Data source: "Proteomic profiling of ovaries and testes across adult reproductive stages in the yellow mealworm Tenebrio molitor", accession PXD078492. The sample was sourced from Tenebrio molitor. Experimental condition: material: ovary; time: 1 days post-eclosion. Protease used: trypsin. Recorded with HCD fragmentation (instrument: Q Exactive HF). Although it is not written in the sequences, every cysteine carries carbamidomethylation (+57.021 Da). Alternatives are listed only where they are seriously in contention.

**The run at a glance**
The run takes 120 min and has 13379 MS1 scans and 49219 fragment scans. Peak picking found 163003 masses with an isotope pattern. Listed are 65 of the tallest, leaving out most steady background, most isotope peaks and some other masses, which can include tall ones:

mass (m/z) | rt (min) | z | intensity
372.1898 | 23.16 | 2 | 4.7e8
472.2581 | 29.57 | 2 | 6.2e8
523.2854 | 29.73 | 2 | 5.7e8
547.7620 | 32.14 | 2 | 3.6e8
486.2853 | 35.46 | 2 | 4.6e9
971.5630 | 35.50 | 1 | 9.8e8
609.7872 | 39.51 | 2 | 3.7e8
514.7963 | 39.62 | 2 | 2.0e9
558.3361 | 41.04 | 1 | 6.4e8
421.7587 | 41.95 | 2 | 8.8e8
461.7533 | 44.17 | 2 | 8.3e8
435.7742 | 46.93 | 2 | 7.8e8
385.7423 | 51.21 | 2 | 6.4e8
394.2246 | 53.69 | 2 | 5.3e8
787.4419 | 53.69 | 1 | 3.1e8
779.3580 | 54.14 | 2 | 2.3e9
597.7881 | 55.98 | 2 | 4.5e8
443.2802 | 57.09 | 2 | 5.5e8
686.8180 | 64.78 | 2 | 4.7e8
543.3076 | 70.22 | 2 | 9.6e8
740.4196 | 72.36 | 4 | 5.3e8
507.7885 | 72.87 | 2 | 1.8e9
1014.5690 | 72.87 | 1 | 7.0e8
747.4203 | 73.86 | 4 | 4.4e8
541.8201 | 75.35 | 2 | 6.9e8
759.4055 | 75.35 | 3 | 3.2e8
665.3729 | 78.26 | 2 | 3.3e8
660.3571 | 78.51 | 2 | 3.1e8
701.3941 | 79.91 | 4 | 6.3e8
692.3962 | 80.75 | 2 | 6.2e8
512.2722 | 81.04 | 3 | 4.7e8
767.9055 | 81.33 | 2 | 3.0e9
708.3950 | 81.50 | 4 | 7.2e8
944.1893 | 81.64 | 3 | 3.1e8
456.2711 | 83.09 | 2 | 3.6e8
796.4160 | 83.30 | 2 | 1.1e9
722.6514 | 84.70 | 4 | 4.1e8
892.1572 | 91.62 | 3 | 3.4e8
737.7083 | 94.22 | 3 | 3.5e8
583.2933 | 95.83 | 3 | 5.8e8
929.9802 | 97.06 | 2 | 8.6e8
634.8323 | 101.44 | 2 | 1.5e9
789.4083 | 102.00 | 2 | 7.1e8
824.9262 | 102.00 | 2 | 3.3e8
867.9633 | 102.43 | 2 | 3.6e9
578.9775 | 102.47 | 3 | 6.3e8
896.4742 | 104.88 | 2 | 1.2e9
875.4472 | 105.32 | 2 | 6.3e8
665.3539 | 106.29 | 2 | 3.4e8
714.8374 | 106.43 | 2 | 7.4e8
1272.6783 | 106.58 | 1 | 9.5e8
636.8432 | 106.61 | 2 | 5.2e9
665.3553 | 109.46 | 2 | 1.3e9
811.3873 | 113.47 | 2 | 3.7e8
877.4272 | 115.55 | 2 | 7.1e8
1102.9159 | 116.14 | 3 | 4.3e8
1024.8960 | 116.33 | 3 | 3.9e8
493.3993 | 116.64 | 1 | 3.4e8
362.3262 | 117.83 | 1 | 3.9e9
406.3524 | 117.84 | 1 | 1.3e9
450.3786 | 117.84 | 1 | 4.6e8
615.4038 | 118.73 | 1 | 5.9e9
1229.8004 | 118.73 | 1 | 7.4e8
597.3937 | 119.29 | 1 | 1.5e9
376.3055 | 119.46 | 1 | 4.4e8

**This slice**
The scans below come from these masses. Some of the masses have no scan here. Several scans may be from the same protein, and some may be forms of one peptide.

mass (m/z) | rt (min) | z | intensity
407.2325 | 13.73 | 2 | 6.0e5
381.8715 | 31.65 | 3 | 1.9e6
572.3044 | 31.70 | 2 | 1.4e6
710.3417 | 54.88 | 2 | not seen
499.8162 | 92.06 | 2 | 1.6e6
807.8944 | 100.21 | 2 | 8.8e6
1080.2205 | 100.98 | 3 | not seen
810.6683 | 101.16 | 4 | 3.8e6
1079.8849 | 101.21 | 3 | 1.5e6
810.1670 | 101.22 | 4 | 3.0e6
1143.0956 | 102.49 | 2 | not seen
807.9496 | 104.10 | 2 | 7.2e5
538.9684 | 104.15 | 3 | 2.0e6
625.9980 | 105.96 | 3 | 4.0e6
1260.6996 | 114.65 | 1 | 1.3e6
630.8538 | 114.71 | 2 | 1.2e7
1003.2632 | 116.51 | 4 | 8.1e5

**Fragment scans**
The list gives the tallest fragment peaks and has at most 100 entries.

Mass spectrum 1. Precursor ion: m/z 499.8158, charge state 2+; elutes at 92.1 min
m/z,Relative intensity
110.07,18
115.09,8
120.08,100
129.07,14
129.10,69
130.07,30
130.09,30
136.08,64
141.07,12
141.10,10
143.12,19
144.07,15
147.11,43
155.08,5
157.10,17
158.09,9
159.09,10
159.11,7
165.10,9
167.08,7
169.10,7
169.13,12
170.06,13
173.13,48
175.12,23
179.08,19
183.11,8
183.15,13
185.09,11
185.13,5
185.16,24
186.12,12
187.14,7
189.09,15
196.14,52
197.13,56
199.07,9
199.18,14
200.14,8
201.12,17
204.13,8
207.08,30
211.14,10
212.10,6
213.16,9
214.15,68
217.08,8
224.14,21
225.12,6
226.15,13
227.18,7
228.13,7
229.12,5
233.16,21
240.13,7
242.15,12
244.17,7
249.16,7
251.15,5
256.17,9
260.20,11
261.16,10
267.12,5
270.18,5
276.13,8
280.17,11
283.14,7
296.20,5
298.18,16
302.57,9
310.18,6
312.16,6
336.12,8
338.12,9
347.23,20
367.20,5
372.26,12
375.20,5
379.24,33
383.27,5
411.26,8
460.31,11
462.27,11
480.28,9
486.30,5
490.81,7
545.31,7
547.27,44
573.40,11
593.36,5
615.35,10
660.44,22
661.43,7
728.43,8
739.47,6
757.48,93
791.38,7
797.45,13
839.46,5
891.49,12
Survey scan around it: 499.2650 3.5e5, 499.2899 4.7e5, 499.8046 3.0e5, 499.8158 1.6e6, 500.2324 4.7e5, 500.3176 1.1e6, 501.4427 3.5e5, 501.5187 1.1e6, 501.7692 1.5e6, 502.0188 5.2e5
Candidate sequences:
1. QLPSLLSLK | 95%
From: PSP proline-rich domain-containing protein (GEV33_006277, A0A8J6HKV6)
Matched peaks: 129.10 = y1-H2O, 130.09 = y1-NH3, 147.11 = y1, 214.15 = a2, 224.14 = b2-H2O, 225.12 = b2-NH3, 242.15 = b2, 260.20 = y2, 280.17 = int LPS-H2O, 298.18 = int LPS, 347.23 = y3, 379.24 = y7^2, 411.26 = int LPSL, 460.31 = y4, 490.81 = prec-H2O^2, 573.40 = y5, 739.47 = y7-H2O, 757.48 = y7

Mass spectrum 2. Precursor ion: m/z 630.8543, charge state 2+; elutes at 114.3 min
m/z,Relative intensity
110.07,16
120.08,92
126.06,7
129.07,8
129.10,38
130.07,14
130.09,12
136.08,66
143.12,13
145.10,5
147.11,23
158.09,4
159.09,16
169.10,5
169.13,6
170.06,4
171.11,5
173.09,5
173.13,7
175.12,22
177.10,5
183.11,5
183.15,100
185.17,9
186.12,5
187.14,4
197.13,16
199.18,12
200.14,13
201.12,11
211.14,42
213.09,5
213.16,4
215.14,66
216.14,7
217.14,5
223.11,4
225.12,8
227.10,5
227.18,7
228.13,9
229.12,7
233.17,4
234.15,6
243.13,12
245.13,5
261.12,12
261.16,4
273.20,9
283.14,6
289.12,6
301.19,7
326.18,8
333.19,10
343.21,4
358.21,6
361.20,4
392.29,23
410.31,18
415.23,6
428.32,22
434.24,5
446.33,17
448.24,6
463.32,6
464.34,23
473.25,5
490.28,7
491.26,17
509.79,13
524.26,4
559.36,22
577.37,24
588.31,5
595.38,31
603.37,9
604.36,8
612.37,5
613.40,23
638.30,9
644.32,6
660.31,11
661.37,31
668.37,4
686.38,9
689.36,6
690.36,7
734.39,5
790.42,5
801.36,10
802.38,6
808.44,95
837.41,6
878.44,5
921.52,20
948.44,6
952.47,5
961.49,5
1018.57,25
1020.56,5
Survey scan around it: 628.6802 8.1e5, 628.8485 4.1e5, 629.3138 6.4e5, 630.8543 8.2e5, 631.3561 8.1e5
Candidate sequences:
1. EIPIFGLGTWK | 99%
From: NADP-dependent oxidoreductase domain-containing protein (GEV33_014434, A0A8J6L1S0)
Matched peaks: 120.08 = immonium F, 129.10 = y1-H2O, 130.09 = y1-NH3, 147.11 = y1, 159.09 = immonium W, 215.14 = a2, 216.14 = a2 isotope, 225.12 = b2-H2O, 228.13 = int GLG, 243.13 = b2, 333.19 = y2, 358.21 = int PIF, 415.23 = int PIFG, 434.24 = y3, 473.25 = y4-H2O, 491.26 = y4, 509.79 = y9^2, 661.37 = y6, 808.44 = y7, 921.52 = y8, 1018.57 = y9

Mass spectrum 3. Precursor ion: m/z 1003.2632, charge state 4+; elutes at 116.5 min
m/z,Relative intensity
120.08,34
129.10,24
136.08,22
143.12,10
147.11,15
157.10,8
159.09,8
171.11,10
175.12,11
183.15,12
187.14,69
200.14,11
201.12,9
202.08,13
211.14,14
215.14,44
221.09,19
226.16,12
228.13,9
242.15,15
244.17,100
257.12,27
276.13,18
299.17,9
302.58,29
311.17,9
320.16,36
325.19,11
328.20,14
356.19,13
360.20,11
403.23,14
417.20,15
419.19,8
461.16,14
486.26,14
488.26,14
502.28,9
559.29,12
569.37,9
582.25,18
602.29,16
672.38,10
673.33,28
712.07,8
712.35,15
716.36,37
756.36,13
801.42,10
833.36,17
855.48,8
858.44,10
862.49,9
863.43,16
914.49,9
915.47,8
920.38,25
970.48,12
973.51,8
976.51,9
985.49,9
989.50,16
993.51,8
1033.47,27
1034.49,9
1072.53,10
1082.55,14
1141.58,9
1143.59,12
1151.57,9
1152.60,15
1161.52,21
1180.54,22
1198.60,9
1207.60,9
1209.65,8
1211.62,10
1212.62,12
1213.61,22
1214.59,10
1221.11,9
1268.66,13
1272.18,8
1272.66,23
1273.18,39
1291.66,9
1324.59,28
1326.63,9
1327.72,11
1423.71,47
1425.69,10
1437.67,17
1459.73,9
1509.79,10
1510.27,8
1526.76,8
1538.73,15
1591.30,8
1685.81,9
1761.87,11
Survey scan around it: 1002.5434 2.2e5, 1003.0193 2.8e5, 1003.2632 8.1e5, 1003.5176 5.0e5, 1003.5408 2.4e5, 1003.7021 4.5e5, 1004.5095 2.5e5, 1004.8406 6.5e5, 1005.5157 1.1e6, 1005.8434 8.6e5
Candidate sequences:
1. TLSDLGLQ(deam)YVDLYLIHWPLGYKEEGQLFPTDAQGK isolated at M+1 | 60%
2. TLSDLGLQYVDLYLIHWPLGYKEEGQLFPTDAQGK isolated at M+2 | 30%
The extra dalton could be deamidation or an isotope peak.
From: NADP-dependent oxidoreductase domain-containing protein (GEV33_014434, A0A8J6L1S0)
Matched peaks (best match): 120.08 = immonium F, 129.10 = y1-H2O, 136.08 = immonium Y, 147.11 = y1, 159.09 = immonium W, 187.14 = a2, 215.14 = b2, 257.12 = int AQG, 299.17 = int GQL, 403.23 = y4, 417.20 = b4, 716.36 = y7, 863.43 = y8, 914.49 = b16-H2O^2, 973.51 = y25^3, 976.51 = y9, 989.50 = y18^2, 1082.55 = y19^2, 1141.58 = y29^3, 1143.59 = y11-H2O, 1198.60 = y21-H2O^2, 1207.60 = y21^2, 1459.73 = y25^2

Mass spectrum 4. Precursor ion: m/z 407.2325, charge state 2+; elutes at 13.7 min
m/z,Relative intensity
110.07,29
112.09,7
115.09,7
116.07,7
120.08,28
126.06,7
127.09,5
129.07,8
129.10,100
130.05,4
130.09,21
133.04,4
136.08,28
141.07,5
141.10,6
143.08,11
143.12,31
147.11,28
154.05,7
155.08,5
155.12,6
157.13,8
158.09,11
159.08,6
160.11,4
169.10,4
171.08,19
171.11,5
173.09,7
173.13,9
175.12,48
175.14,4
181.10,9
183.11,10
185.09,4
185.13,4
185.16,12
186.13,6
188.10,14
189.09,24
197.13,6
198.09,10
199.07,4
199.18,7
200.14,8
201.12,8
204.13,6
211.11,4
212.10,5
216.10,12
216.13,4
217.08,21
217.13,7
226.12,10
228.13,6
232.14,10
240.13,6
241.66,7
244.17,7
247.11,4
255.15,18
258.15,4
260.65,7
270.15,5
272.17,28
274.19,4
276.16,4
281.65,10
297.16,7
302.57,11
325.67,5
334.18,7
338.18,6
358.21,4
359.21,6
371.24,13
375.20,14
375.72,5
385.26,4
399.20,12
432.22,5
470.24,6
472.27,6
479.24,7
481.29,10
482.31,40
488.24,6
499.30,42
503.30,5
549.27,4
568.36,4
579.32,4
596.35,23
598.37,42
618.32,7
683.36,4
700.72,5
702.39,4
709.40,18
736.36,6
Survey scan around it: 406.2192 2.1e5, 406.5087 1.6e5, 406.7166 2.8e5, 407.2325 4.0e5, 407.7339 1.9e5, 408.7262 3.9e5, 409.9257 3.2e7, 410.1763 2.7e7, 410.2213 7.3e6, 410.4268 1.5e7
Candidate sequences:
1. NTVQVPR | 99%
From: PSP proline-rich domain-containing protein (GEV33_006277, A0A8J6HKV6)
Matched peaks: 112.09 = immonium R-NH3, 158.09 = y1-NH3, 175.12 = y1, 188.10 = a2, 198.09 = b2-H2O, 199.07 = b2-NH3, 216.10 = b2, 255.15 = y2-NH3, 272.17 = y2, 297.16 = b3-H2O, 371.24 = y3, 481.29 = y4-H2O, 499.30 = y4, 598.37 = y5

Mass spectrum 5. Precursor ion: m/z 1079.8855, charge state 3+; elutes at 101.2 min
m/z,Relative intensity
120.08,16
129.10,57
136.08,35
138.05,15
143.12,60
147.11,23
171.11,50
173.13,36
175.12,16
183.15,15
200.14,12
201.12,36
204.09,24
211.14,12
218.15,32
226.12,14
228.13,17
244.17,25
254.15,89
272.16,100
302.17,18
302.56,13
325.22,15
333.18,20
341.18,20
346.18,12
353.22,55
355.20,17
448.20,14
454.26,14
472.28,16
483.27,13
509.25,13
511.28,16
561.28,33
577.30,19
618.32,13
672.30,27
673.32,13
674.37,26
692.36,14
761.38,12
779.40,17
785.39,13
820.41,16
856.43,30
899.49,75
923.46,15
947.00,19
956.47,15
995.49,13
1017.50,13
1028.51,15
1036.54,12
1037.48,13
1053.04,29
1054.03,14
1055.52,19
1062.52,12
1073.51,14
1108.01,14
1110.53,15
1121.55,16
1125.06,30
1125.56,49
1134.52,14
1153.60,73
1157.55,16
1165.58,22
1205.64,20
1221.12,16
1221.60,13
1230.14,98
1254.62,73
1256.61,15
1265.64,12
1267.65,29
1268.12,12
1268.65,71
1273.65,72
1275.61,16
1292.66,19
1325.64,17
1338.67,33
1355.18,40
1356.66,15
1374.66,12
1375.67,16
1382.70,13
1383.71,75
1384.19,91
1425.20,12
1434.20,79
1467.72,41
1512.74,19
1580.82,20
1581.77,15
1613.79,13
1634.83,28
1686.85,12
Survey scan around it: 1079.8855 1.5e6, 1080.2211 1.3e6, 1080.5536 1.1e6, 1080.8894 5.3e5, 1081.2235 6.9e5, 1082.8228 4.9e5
Candidate sequences:
1. GITVTGYSPLGSPDRPWAKPEEPQLLDDAK | 99%
From: NADP-dependent oxidoreductase domain-containing protein (GEV33_014434, A0A8J6L1S0)
Matched peaks: 129.10 = y1-H2O, 136.08 = immonium Y, 143.12 = a2, 147.11 = y1, 171.11 = b2, 183.15 = int PL-CO, 200.14 = y2-H2O, 201.12 = y2-NH3, 211.14 = int PL, 218.15 = y2, 226.12 = int PQ, 244.17 = a3, 254.15 = b3-H2O, 272.16 = b3, 302.17 = int TVT, 333.18 = y3, 353.22 = b4-H2O, 355.20 = int KPE, 448.20 = y4, 454.26 = b5-H2O, 472.28 = b5, 483.27 = int PWAK, 511.28 = b6-H2O, 561.28 = y5, 674.37 = y6, 692.36 = b7, 761.38 = b8-H2O, 779.40 = b8, 785.39 = y7-NH3, 820.41 = y14^2, 899.49 = y8, 947.00 = y16^2, 995.49 = y17-H2O^2, 1028.51 = y9, 1053.04 = y18^2, 1125.06 = y20^2, 1125.56 = y20^2 isotope, 1157.55 = y10, 1221.12 = y22-H2O^2, 1221.60 = y22-NH3^2, 1230.14 = y22^2, 1254.62 = y11, 1273.65 = y23^2, 1355.18 = y24^2, 1374.66 = y25-H2O^2, 1382.70 = y12, 1383.71 = y25^2, 1425.20 = y26-H2O^2, 1434.20 = y26^2, 1580.82 = b16-H2O, 1581.77 = b16-NH3
Probably mixed in: LYTQAIEANPTVAIYYGNR, charge 2, m/z 1079.06; its peaks: 175.12 = y1, 346.18 = y3, 509.25 = y4, 577.30 = b5, 856.43 = y7, 1153.60 = y10, 1267.65 = y11, 1467.72 = y13

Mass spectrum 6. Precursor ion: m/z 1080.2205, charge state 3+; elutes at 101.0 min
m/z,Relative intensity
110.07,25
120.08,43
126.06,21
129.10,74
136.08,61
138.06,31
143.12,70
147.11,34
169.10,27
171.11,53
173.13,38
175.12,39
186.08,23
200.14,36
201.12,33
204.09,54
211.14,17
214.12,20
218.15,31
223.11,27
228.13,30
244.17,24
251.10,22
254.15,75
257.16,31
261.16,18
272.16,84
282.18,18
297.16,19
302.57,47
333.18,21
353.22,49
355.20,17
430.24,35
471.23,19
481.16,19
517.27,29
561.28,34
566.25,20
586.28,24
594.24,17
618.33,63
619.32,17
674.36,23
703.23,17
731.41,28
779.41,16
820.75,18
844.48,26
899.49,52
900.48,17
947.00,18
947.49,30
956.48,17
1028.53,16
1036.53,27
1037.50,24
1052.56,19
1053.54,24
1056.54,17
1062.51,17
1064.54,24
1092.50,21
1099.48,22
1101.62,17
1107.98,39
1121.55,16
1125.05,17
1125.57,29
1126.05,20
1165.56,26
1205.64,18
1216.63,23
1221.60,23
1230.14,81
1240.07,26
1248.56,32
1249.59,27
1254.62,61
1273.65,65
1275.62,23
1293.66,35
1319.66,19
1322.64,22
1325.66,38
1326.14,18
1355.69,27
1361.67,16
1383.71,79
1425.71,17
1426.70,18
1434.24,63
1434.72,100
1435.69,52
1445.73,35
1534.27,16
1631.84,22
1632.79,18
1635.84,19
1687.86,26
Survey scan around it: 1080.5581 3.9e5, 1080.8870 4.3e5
Candidate sequences:
1. GITVTGYSPLGSPDRPWAKPEEPQLLDDAK isolated at M+1 | 99%
From: NADP-dependent oxidoreductase domain-containing protein (GEV33_014434, A0A8J6L1S0)
Matched peaks: 129.10 = y1-H2O, 136.08 = immonium Y, 143.12 = a2, 147.11 = y1, 171.11 = b2, 200.14 = y2-H2O, 201.12 = y2-NH3, 218.15 = y2, 244.17 = a3, 254.15 = b3-H2O, 272.16 = b3, 333.18 = y3, 353.22 = b4-H2O, 355.20 = int KPE, 561.28 = y5, 674.36 = b7-H2O, 899.49 = y8, 947.00 = y16^2, 1028.53 = y9, 1125.05 = y20^2, 1221.60 = y22-NH3^2, 1230.14 = y22^2, 1254.62 = y11, 1273.65 = y23^2, 1383.71 = y25^2, 1425.71 = y26-NH3^2, 1434.24 = y26^2, 1534.27 = y28^2

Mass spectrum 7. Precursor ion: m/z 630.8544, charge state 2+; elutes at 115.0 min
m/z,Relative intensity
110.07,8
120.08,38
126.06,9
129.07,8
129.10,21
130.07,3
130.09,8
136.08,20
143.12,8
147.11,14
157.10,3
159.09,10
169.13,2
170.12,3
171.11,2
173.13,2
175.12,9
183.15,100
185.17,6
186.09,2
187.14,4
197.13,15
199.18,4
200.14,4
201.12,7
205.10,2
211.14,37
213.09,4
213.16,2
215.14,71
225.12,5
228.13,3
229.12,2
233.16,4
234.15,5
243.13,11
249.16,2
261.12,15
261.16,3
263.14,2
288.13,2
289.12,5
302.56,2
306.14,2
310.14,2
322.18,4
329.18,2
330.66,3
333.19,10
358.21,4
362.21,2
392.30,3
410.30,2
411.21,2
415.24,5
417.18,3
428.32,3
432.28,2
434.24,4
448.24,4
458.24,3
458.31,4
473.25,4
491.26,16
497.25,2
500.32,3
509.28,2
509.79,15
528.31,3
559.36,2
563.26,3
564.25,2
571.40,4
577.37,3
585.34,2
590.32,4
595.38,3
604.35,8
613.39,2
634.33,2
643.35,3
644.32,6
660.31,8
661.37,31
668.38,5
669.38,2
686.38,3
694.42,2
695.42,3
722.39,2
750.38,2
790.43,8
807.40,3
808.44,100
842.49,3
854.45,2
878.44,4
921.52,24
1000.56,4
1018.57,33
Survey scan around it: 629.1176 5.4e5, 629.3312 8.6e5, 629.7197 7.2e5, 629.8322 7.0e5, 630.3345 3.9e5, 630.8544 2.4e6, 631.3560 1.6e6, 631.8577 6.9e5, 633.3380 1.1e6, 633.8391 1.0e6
The same precursor as scan 2. Shared peaks include scan 2's y1, y3, y4, y6, y7, y8, y9 and y9^2.
Candidate sequences:
1. EIPIFGLGTWK | 99%
From: NADP-dependent oxidoreductase domain-containing protein (GEV33_014434, A0A8J6L1S0)
Matched peaks: 120.08 = immonium F, 129.10 = y1-H2O, 130.09 = y1-NH3, 143.12 = int GL-CO, 147.11 = y1, 159.09 = immonium W, 171.11 = int GL, 183.15 = int IP-CO, 205.10 = int FG, 211.14 = int IP, 215.14 = a2, 225.12 = b2-H2O, 228.13 = int GLG, 233.16 = int IF-CO, 243.13 = b2, 261.16 = int IF, 288.13 = int TW, 322.18 = b3-H2O, 329.18 = int GLGT, 358.21 = int PIF, 415.24 = int PIFG, 434.24 = y3, 458.24 = int LGTW, 473.25 = y4-H2O, 491.26 = y4, 509.79 = y9^2, 528.31 = int PIFGL, 585.34 = int PIFGLG, 604.35 = y5, 643.35 = y6-H2O, 661.37 = y6, 790.43 = y7-H2O, 808.44 = y7, 921.52 = y8, 1000.56 = y9-H2O, 1018.57 = y9

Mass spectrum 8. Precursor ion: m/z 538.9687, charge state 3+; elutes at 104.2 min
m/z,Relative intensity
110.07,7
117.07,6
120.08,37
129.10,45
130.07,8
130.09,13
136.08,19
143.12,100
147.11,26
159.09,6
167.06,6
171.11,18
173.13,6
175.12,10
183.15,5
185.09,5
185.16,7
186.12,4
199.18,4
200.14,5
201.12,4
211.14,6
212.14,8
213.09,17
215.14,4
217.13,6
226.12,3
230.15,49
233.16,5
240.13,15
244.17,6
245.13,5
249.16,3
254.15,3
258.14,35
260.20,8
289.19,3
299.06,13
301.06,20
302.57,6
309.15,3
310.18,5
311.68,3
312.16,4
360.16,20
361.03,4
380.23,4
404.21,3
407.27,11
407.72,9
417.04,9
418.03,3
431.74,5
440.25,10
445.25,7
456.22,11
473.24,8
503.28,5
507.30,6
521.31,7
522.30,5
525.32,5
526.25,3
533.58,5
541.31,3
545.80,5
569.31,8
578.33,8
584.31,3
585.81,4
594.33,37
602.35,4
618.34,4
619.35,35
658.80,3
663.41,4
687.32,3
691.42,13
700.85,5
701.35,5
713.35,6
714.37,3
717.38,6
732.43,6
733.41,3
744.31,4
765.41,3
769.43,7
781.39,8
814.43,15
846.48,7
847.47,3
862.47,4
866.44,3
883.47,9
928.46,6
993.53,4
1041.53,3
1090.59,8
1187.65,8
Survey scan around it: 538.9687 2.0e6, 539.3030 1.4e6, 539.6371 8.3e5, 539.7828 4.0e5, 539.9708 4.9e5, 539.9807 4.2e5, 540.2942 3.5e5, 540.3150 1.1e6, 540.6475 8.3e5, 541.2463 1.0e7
Candidate sequences:
1. GIEKPPFNLPDFIK | 99%
From: PSP proline-rich domain-containing protein (GEV33_006277, A0A8J6HKV6)
Matched peaks: 120.08 = immonium F, 129.10 = y1-H2O, 130.09 = y1-NH3, 143.12 = a2, 147.11 = y1, 171.11 = b2, 254.15 = b5-H2O^2, 260.20 = y2, 310.18 = y5^2, 311.68 = b6^2, 360.16 = int PDF, 407.27 = y3, 456.22 = int PPFN, 473.24 = int LPDF, 507.30 = b5-H2O, 522.30 = y4, 545.80 = y9^2, 569.31 = int PPFNL, 585.81 = y10-NH3^2, 594.33 = y10^2, 619.35 = y5, 714.37 = y12-NH3^2, 732.43 = y6, 769.43 = b7, 846.48 = y7, 866.44 = b8-NH3, 883.47 = b8, 993.53 = y8, 1090.59 = y9, 1187.65 = y10

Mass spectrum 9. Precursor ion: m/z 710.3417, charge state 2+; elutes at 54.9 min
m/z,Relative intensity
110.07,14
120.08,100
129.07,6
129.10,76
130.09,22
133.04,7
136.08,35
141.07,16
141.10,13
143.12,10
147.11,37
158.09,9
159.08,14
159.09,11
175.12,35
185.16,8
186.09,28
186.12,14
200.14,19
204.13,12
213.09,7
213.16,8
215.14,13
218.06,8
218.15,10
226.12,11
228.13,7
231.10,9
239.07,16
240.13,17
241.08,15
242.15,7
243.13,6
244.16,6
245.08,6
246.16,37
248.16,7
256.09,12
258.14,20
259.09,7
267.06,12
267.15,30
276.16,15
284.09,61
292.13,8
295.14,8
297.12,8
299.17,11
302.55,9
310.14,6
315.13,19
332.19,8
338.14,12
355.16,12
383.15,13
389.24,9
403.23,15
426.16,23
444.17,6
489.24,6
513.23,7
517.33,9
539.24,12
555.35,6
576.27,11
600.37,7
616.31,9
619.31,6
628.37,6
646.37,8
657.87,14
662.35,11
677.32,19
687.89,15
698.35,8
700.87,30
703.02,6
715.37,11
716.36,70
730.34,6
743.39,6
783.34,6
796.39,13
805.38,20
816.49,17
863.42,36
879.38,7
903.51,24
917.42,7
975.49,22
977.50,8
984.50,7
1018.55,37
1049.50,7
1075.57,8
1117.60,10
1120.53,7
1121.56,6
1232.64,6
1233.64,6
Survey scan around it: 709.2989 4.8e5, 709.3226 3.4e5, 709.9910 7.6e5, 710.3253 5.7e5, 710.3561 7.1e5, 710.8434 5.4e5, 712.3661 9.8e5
Candidate sequences:
1. EEGQLFPTDAQGK | 99%
From: NADP-dependent oxidoreductase domain-containing protein (GEV33_014434, A0A8J6L1S0)
Matched peaks: 120.08 = immonium F, 129.10 = y1-H2O, 130.09 = y1-NH3, 147.11 = y1, 186.12 = y2-H2O, 204.13 = y2, 231.10 = a2, 241.08 = b2-H2O, 259.09 = b2, 297.12 = int EGQ-H2O, 299.17 = int GQL, 315.13 = int EGQ, 332.19 = y3, 403.23 = y4, 426.16 = b4-H2O, 444.17 = b4, 513.23 = int PTDAQ, 539.24 = b5-H2O, 619.31 = y6, 698.35 = y7-H2O, 716.36 = y7, 863.42 = y8

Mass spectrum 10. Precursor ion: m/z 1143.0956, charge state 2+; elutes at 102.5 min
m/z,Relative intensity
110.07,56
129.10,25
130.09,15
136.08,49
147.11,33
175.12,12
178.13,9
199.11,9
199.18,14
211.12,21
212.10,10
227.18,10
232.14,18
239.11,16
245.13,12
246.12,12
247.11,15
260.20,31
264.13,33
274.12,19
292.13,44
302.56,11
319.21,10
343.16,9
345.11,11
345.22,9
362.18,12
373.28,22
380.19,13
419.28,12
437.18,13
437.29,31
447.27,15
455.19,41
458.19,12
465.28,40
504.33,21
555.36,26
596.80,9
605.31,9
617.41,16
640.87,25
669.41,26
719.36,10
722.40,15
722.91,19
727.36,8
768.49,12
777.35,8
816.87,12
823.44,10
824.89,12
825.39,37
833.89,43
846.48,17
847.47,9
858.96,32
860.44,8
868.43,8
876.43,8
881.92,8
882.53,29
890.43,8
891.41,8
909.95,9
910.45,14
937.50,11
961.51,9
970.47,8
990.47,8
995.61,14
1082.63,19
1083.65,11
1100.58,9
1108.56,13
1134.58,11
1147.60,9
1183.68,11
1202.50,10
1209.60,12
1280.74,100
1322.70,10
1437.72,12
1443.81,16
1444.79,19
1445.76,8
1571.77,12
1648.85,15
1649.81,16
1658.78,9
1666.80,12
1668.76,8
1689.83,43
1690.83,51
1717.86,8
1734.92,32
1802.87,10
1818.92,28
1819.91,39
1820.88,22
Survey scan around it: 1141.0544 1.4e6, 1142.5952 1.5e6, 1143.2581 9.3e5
Candidate sequences: not identified
Some peaks fit a peptide that may have been co-isolated: IITHPNFNGNTLDNDIMLIK, charge 2, m/z 1142.09; its peaks: 147.11 = y1, 227.18 = b2, 260.20 = y2, 373.28 = y3, 465.28 = b4, 617.41 = y5, 823.44 = b7, 846.48 = y7, 961.51 = y8, 1108.56 = b10, 1209.60 = b11

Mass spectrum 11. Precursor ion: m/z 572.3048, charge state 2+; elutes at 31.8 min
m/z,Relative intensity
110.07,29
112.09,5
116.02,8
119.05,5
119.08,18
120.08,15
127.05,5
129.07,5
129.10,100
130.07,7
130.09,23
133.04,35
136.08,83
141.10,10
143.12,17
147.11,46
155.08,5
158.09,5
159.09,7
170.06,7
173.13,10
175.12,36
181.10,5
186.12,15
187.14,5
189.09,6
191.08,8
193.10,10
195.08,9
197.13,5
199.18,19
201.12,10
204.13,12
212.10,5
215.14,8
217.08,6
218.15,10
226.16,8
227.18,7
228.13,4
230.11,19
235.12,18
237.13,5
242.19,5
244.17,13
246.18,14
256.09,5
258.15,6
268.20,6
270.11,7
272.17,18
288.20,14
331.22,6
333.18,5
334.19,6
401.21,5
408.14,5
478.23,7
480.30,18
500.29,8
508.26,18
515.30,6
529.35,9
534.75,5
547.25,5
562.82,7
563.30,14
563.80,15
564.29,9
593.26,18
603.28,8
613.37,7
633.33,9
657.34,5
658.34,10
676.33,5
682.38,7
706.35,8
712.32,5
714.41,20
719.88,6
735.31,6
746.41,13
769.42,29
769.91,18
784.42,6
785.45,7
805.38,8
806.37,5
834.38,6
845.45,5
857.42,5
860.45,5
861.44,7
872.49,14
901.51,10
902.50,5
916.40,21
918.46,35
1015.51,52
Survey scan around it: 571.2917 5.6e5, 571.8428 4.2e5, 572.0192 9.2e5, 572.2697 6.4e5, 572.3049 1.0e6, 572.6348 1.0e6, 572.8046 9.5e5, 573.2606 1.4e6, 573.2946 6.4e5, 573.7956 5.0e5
Candidate sequences:
1. KPGDLSEELR | 99%
From: PSP proline-rich domain-containing protein (GEV33_006277, A0A8J6HKV6)
Matched peaks: 112.09 = immonium R-NH3, 158.09 = y1-NH3, 175.12 = y1, 226.16 = b2, 288.20 = y2, 508.26 = y9^2, 563.30 = prec-H2O^2, 563.80 = prec-NH3^2, 633.33 = y5, 746.41 = y6, 918.46 = y8, 1015.51 = y9

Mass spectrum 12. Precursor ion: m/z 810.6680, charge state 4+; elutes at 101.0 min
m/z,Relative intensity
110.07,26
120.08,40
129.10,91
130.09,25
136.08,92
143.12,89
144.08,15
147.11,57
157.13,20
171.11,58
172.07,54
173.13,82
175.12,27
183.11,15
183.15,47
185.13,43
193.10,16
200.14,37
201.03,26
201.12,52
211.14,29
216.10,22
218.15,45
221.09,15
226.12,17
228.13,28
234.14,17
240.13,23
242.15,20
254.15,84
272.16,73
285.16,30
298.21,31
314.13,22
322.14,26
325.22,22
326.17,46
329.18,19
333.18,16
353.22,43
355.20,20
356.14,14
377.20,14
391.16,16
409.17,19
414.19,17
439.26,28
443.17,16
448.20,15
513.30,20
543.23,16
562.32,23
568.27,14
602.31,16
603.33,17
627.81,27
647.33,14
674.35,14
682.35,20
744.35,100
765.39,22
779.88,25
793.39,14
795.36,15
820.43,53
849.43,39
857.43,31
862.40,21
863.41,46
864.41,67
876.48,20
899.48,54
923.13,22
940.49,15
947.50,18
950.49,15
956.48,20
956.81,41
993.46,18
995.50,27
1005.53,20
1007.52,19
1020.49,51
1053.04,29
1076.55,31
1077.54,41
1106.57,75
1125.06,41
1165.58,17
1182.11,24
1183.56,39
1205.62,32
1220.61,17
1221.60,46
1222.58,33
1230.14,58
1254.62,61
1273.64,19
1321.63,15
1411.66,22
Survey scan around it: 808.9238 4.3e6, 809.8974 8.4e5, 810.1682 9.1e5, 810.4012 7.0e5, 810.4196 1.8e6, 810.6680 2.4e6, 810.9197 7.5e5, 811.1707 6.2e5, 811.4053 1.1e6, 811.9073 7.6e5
Candidate sequences:
1. GITVTGYSPLGSPDRPWAKPEEPQLLDDAK isolated at M+2 | 90%
From: NADP-dependent oxidoreductase domain-containing protein (GEV33_014434, A0A8J6L1S0)
Matched peaks: 129.10 = y1-H2O, 130.09 = y1-NH3, 136.08 = immonium Y, 143.12 = a2, 147.11 = y1, 171.11 = b2, 200.14 = y2-H2O, 201.12 = y2-NH3, 218.15 = y2, 254.15 = b3-H2O, 272.16 = b3, 322.14 = int TGY, 333.18 = y3, 353.22 = b4-H2O, 355.20 = int KPE, 356.14 = int PEE, 409.17 = int TGYS, 448.20 = y4, 627.81 = y11^2, 674.35 = b7-H2O, 849.43 = y23^3, 899.48 = y8, 956.48 = y26^3, 956.81 = y26^3 isotope, 995.50 = y17-H2O^2, 1053.04 = y18^2, 1125.06 = y20^2, 1230.14 = y22^2, 1254.62 = y11, 1273.64 = y23^2

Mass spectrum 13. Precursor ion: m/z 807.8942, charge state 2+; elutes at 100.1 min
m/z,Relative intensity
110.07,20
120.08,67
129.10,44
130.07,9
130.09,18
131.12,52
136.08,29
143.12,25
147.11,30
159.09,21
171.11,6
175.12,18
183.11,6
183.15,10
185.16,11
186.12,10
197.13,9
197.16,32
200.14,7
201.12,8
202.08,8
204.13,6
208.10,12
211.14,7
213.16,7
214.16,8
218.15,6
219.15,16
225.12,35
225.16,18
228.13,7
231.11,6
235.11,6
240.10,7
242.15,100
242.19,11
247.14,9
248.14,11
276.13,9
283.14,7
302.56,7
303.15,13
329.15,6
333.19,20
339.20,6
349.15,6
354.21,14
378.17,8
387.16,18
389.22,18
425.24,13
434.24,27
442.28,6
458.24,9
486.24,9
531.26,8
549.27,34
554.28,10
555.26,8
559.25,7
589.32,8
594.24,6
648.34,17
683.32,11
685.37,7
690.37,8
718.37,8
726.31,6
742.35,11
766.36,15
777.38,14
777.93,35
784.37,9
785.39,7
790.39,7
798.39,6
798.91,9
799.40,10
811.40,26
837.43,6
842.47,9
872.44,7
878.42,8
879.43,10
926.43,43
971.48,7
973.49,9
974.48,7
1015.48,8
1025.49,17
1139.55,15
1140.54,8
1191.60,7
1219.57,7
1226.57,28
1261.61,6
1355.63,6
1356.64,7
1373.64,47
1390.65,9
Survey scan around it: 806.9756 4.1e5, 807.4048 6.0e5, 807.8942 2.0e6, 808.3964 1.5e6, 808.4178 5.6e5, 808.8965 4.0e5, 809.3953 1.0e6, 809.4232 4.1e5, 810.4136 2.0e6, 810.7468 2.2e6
Candidate sequences:
1. IQFSNVDYVDTWK | 99%
From: NADP-dependent oxidoreductase domain-containing protein (GEV33_014434, A0A8J6L1S0)
Matched peaks: 120.08 = immonium F, 129.10 = y1-H2O, 130.09 = y1-NH3, 136.08 = immonium Y, 147.11 = y1, 159.09 = immonium W, 202.08 = int SN, 214.16 = a2, 225.12 = b2-NH3, 235.11 = int FS, 242.15 = b2, 248.14 = int QF-CO, 276.13 = int QF, 329.15 = int NVD, 333.19 = y2, 349.15 = int FSN, 378.17 = int VDY, 389.22 = b3, 434.24 = y3, 458.24 = b4-H2O, 531.26 = y4-H2O, 549.27 = y4, 648.34 = y5, 742.35 = y12-H2O^2, 811.40 = y6, 926.43 = y7, 1025.49 = y8, 1139.55 = y9, 1226.57 = y10, 1355.63 = y11-H2O, 1356.64 = y11-H2O isotope, 1373.64 = y11

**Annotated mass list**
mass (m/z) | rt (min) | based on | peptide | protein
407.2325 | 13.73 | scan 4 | NTVQVPR | PSP proline-rich domain-containing protein (A0A8J6HKV6)
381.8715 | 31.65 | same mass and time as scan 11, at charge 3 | KPGDLSEELR | PSP proline-rich domain-containing protein (A0A8J6HKV6)
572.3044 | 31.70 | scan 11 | KPGDLSEELR | PSP proline-rich domain-containing protein (A0A8J6HKV6)
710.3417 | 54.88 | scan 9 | EEGQLFPTDAQGK | NADP-dependent oxidoreductase domain-containing protein (A0A8J6L1S0)
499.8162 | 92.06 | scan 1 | QLPSLLSLK | PSP proline-rich domain-containing protein (A0A8J6HKV6)
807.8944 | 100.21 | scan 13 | IQFSNVDYVDTWK | NADP-dependent oxidoreductase domain-containing protein (A0A8J6L1S0)
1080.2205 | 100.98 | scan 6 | GITVTGYSPLGSPDRPWAKPEEPQLLDDAK isolated at M+1 | NADP-dependent oxidoreductase domain-containing protein (A0A8J6L1S0)
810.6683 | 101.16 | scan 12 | GITVTGYSPLGSPDRPWAKPEEPQLLDDAK isolated at M+2 | NADP-dependent oxidoreductase domain-containing protein (A0A8J6L1S0)
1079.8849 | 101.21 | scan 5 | GITVTGYSPLGSPDRPWAKPEEPQLLDDAK | NADP-dependent oxidoreductase domain-containing protein (A0A8J6L1S0)
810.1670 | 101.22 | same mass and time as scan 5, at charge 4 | GITVTGYSPLGSPDRPWAKPEEPQLLDDAK | NADP-dependent oxidoreductase domain-containing protein (A0A8J6L1S0)
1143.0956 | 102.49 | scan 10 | unknown | -
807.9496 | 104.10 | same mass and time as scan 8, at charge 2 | GIEKPPFNLPDFIK | PSP proline-rich domain-containing protein (A0A8J6HKV6)
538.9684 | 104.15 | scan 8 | GIEKPPFNLPDFIK | PSP proline-rich domain-containing protein (A0A8J6HKV6)
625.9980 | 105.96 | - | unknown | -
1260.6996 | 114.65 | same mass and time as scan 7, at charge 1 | EIPIFGLGTWK | NADP-dependent oxidoreductase domain-containing protein (A0A8J6L1S0)
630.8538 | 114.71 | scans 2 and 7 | EIPIFGLGTWK | NADP-dependent oxidoreductase domain-containing protein (A0A8J6L1S0)
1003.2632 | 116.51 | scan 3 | TLSDLGLQ(deam)YVDLYLIHWPLGYKEEGQLFPTDAQGK isolated at M+1 (uncertain) | NADP-dependent oxidoreductase domain-containing protein (A0A8J6L1S0)

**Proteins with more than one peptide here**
- Scans 1, 4, 8 and 11: 4 peptides of PSP proline-rich domain-containing protein (GEV33_006277, A0A8J6HKV6). These scans cover residues 52-60, 307-313, 327-340 and 416-425 of its 1140 residues.
- Scans 2, 3, 5, 6, 7, 9, 12 and 13: 5 peptides of NADP-dependent oxidoreductase domain-containing protein (GEV33_014434, A0A8J6L1S0). These scans cover residues 14-24, 98-145 and 204-233 of its 317 residues.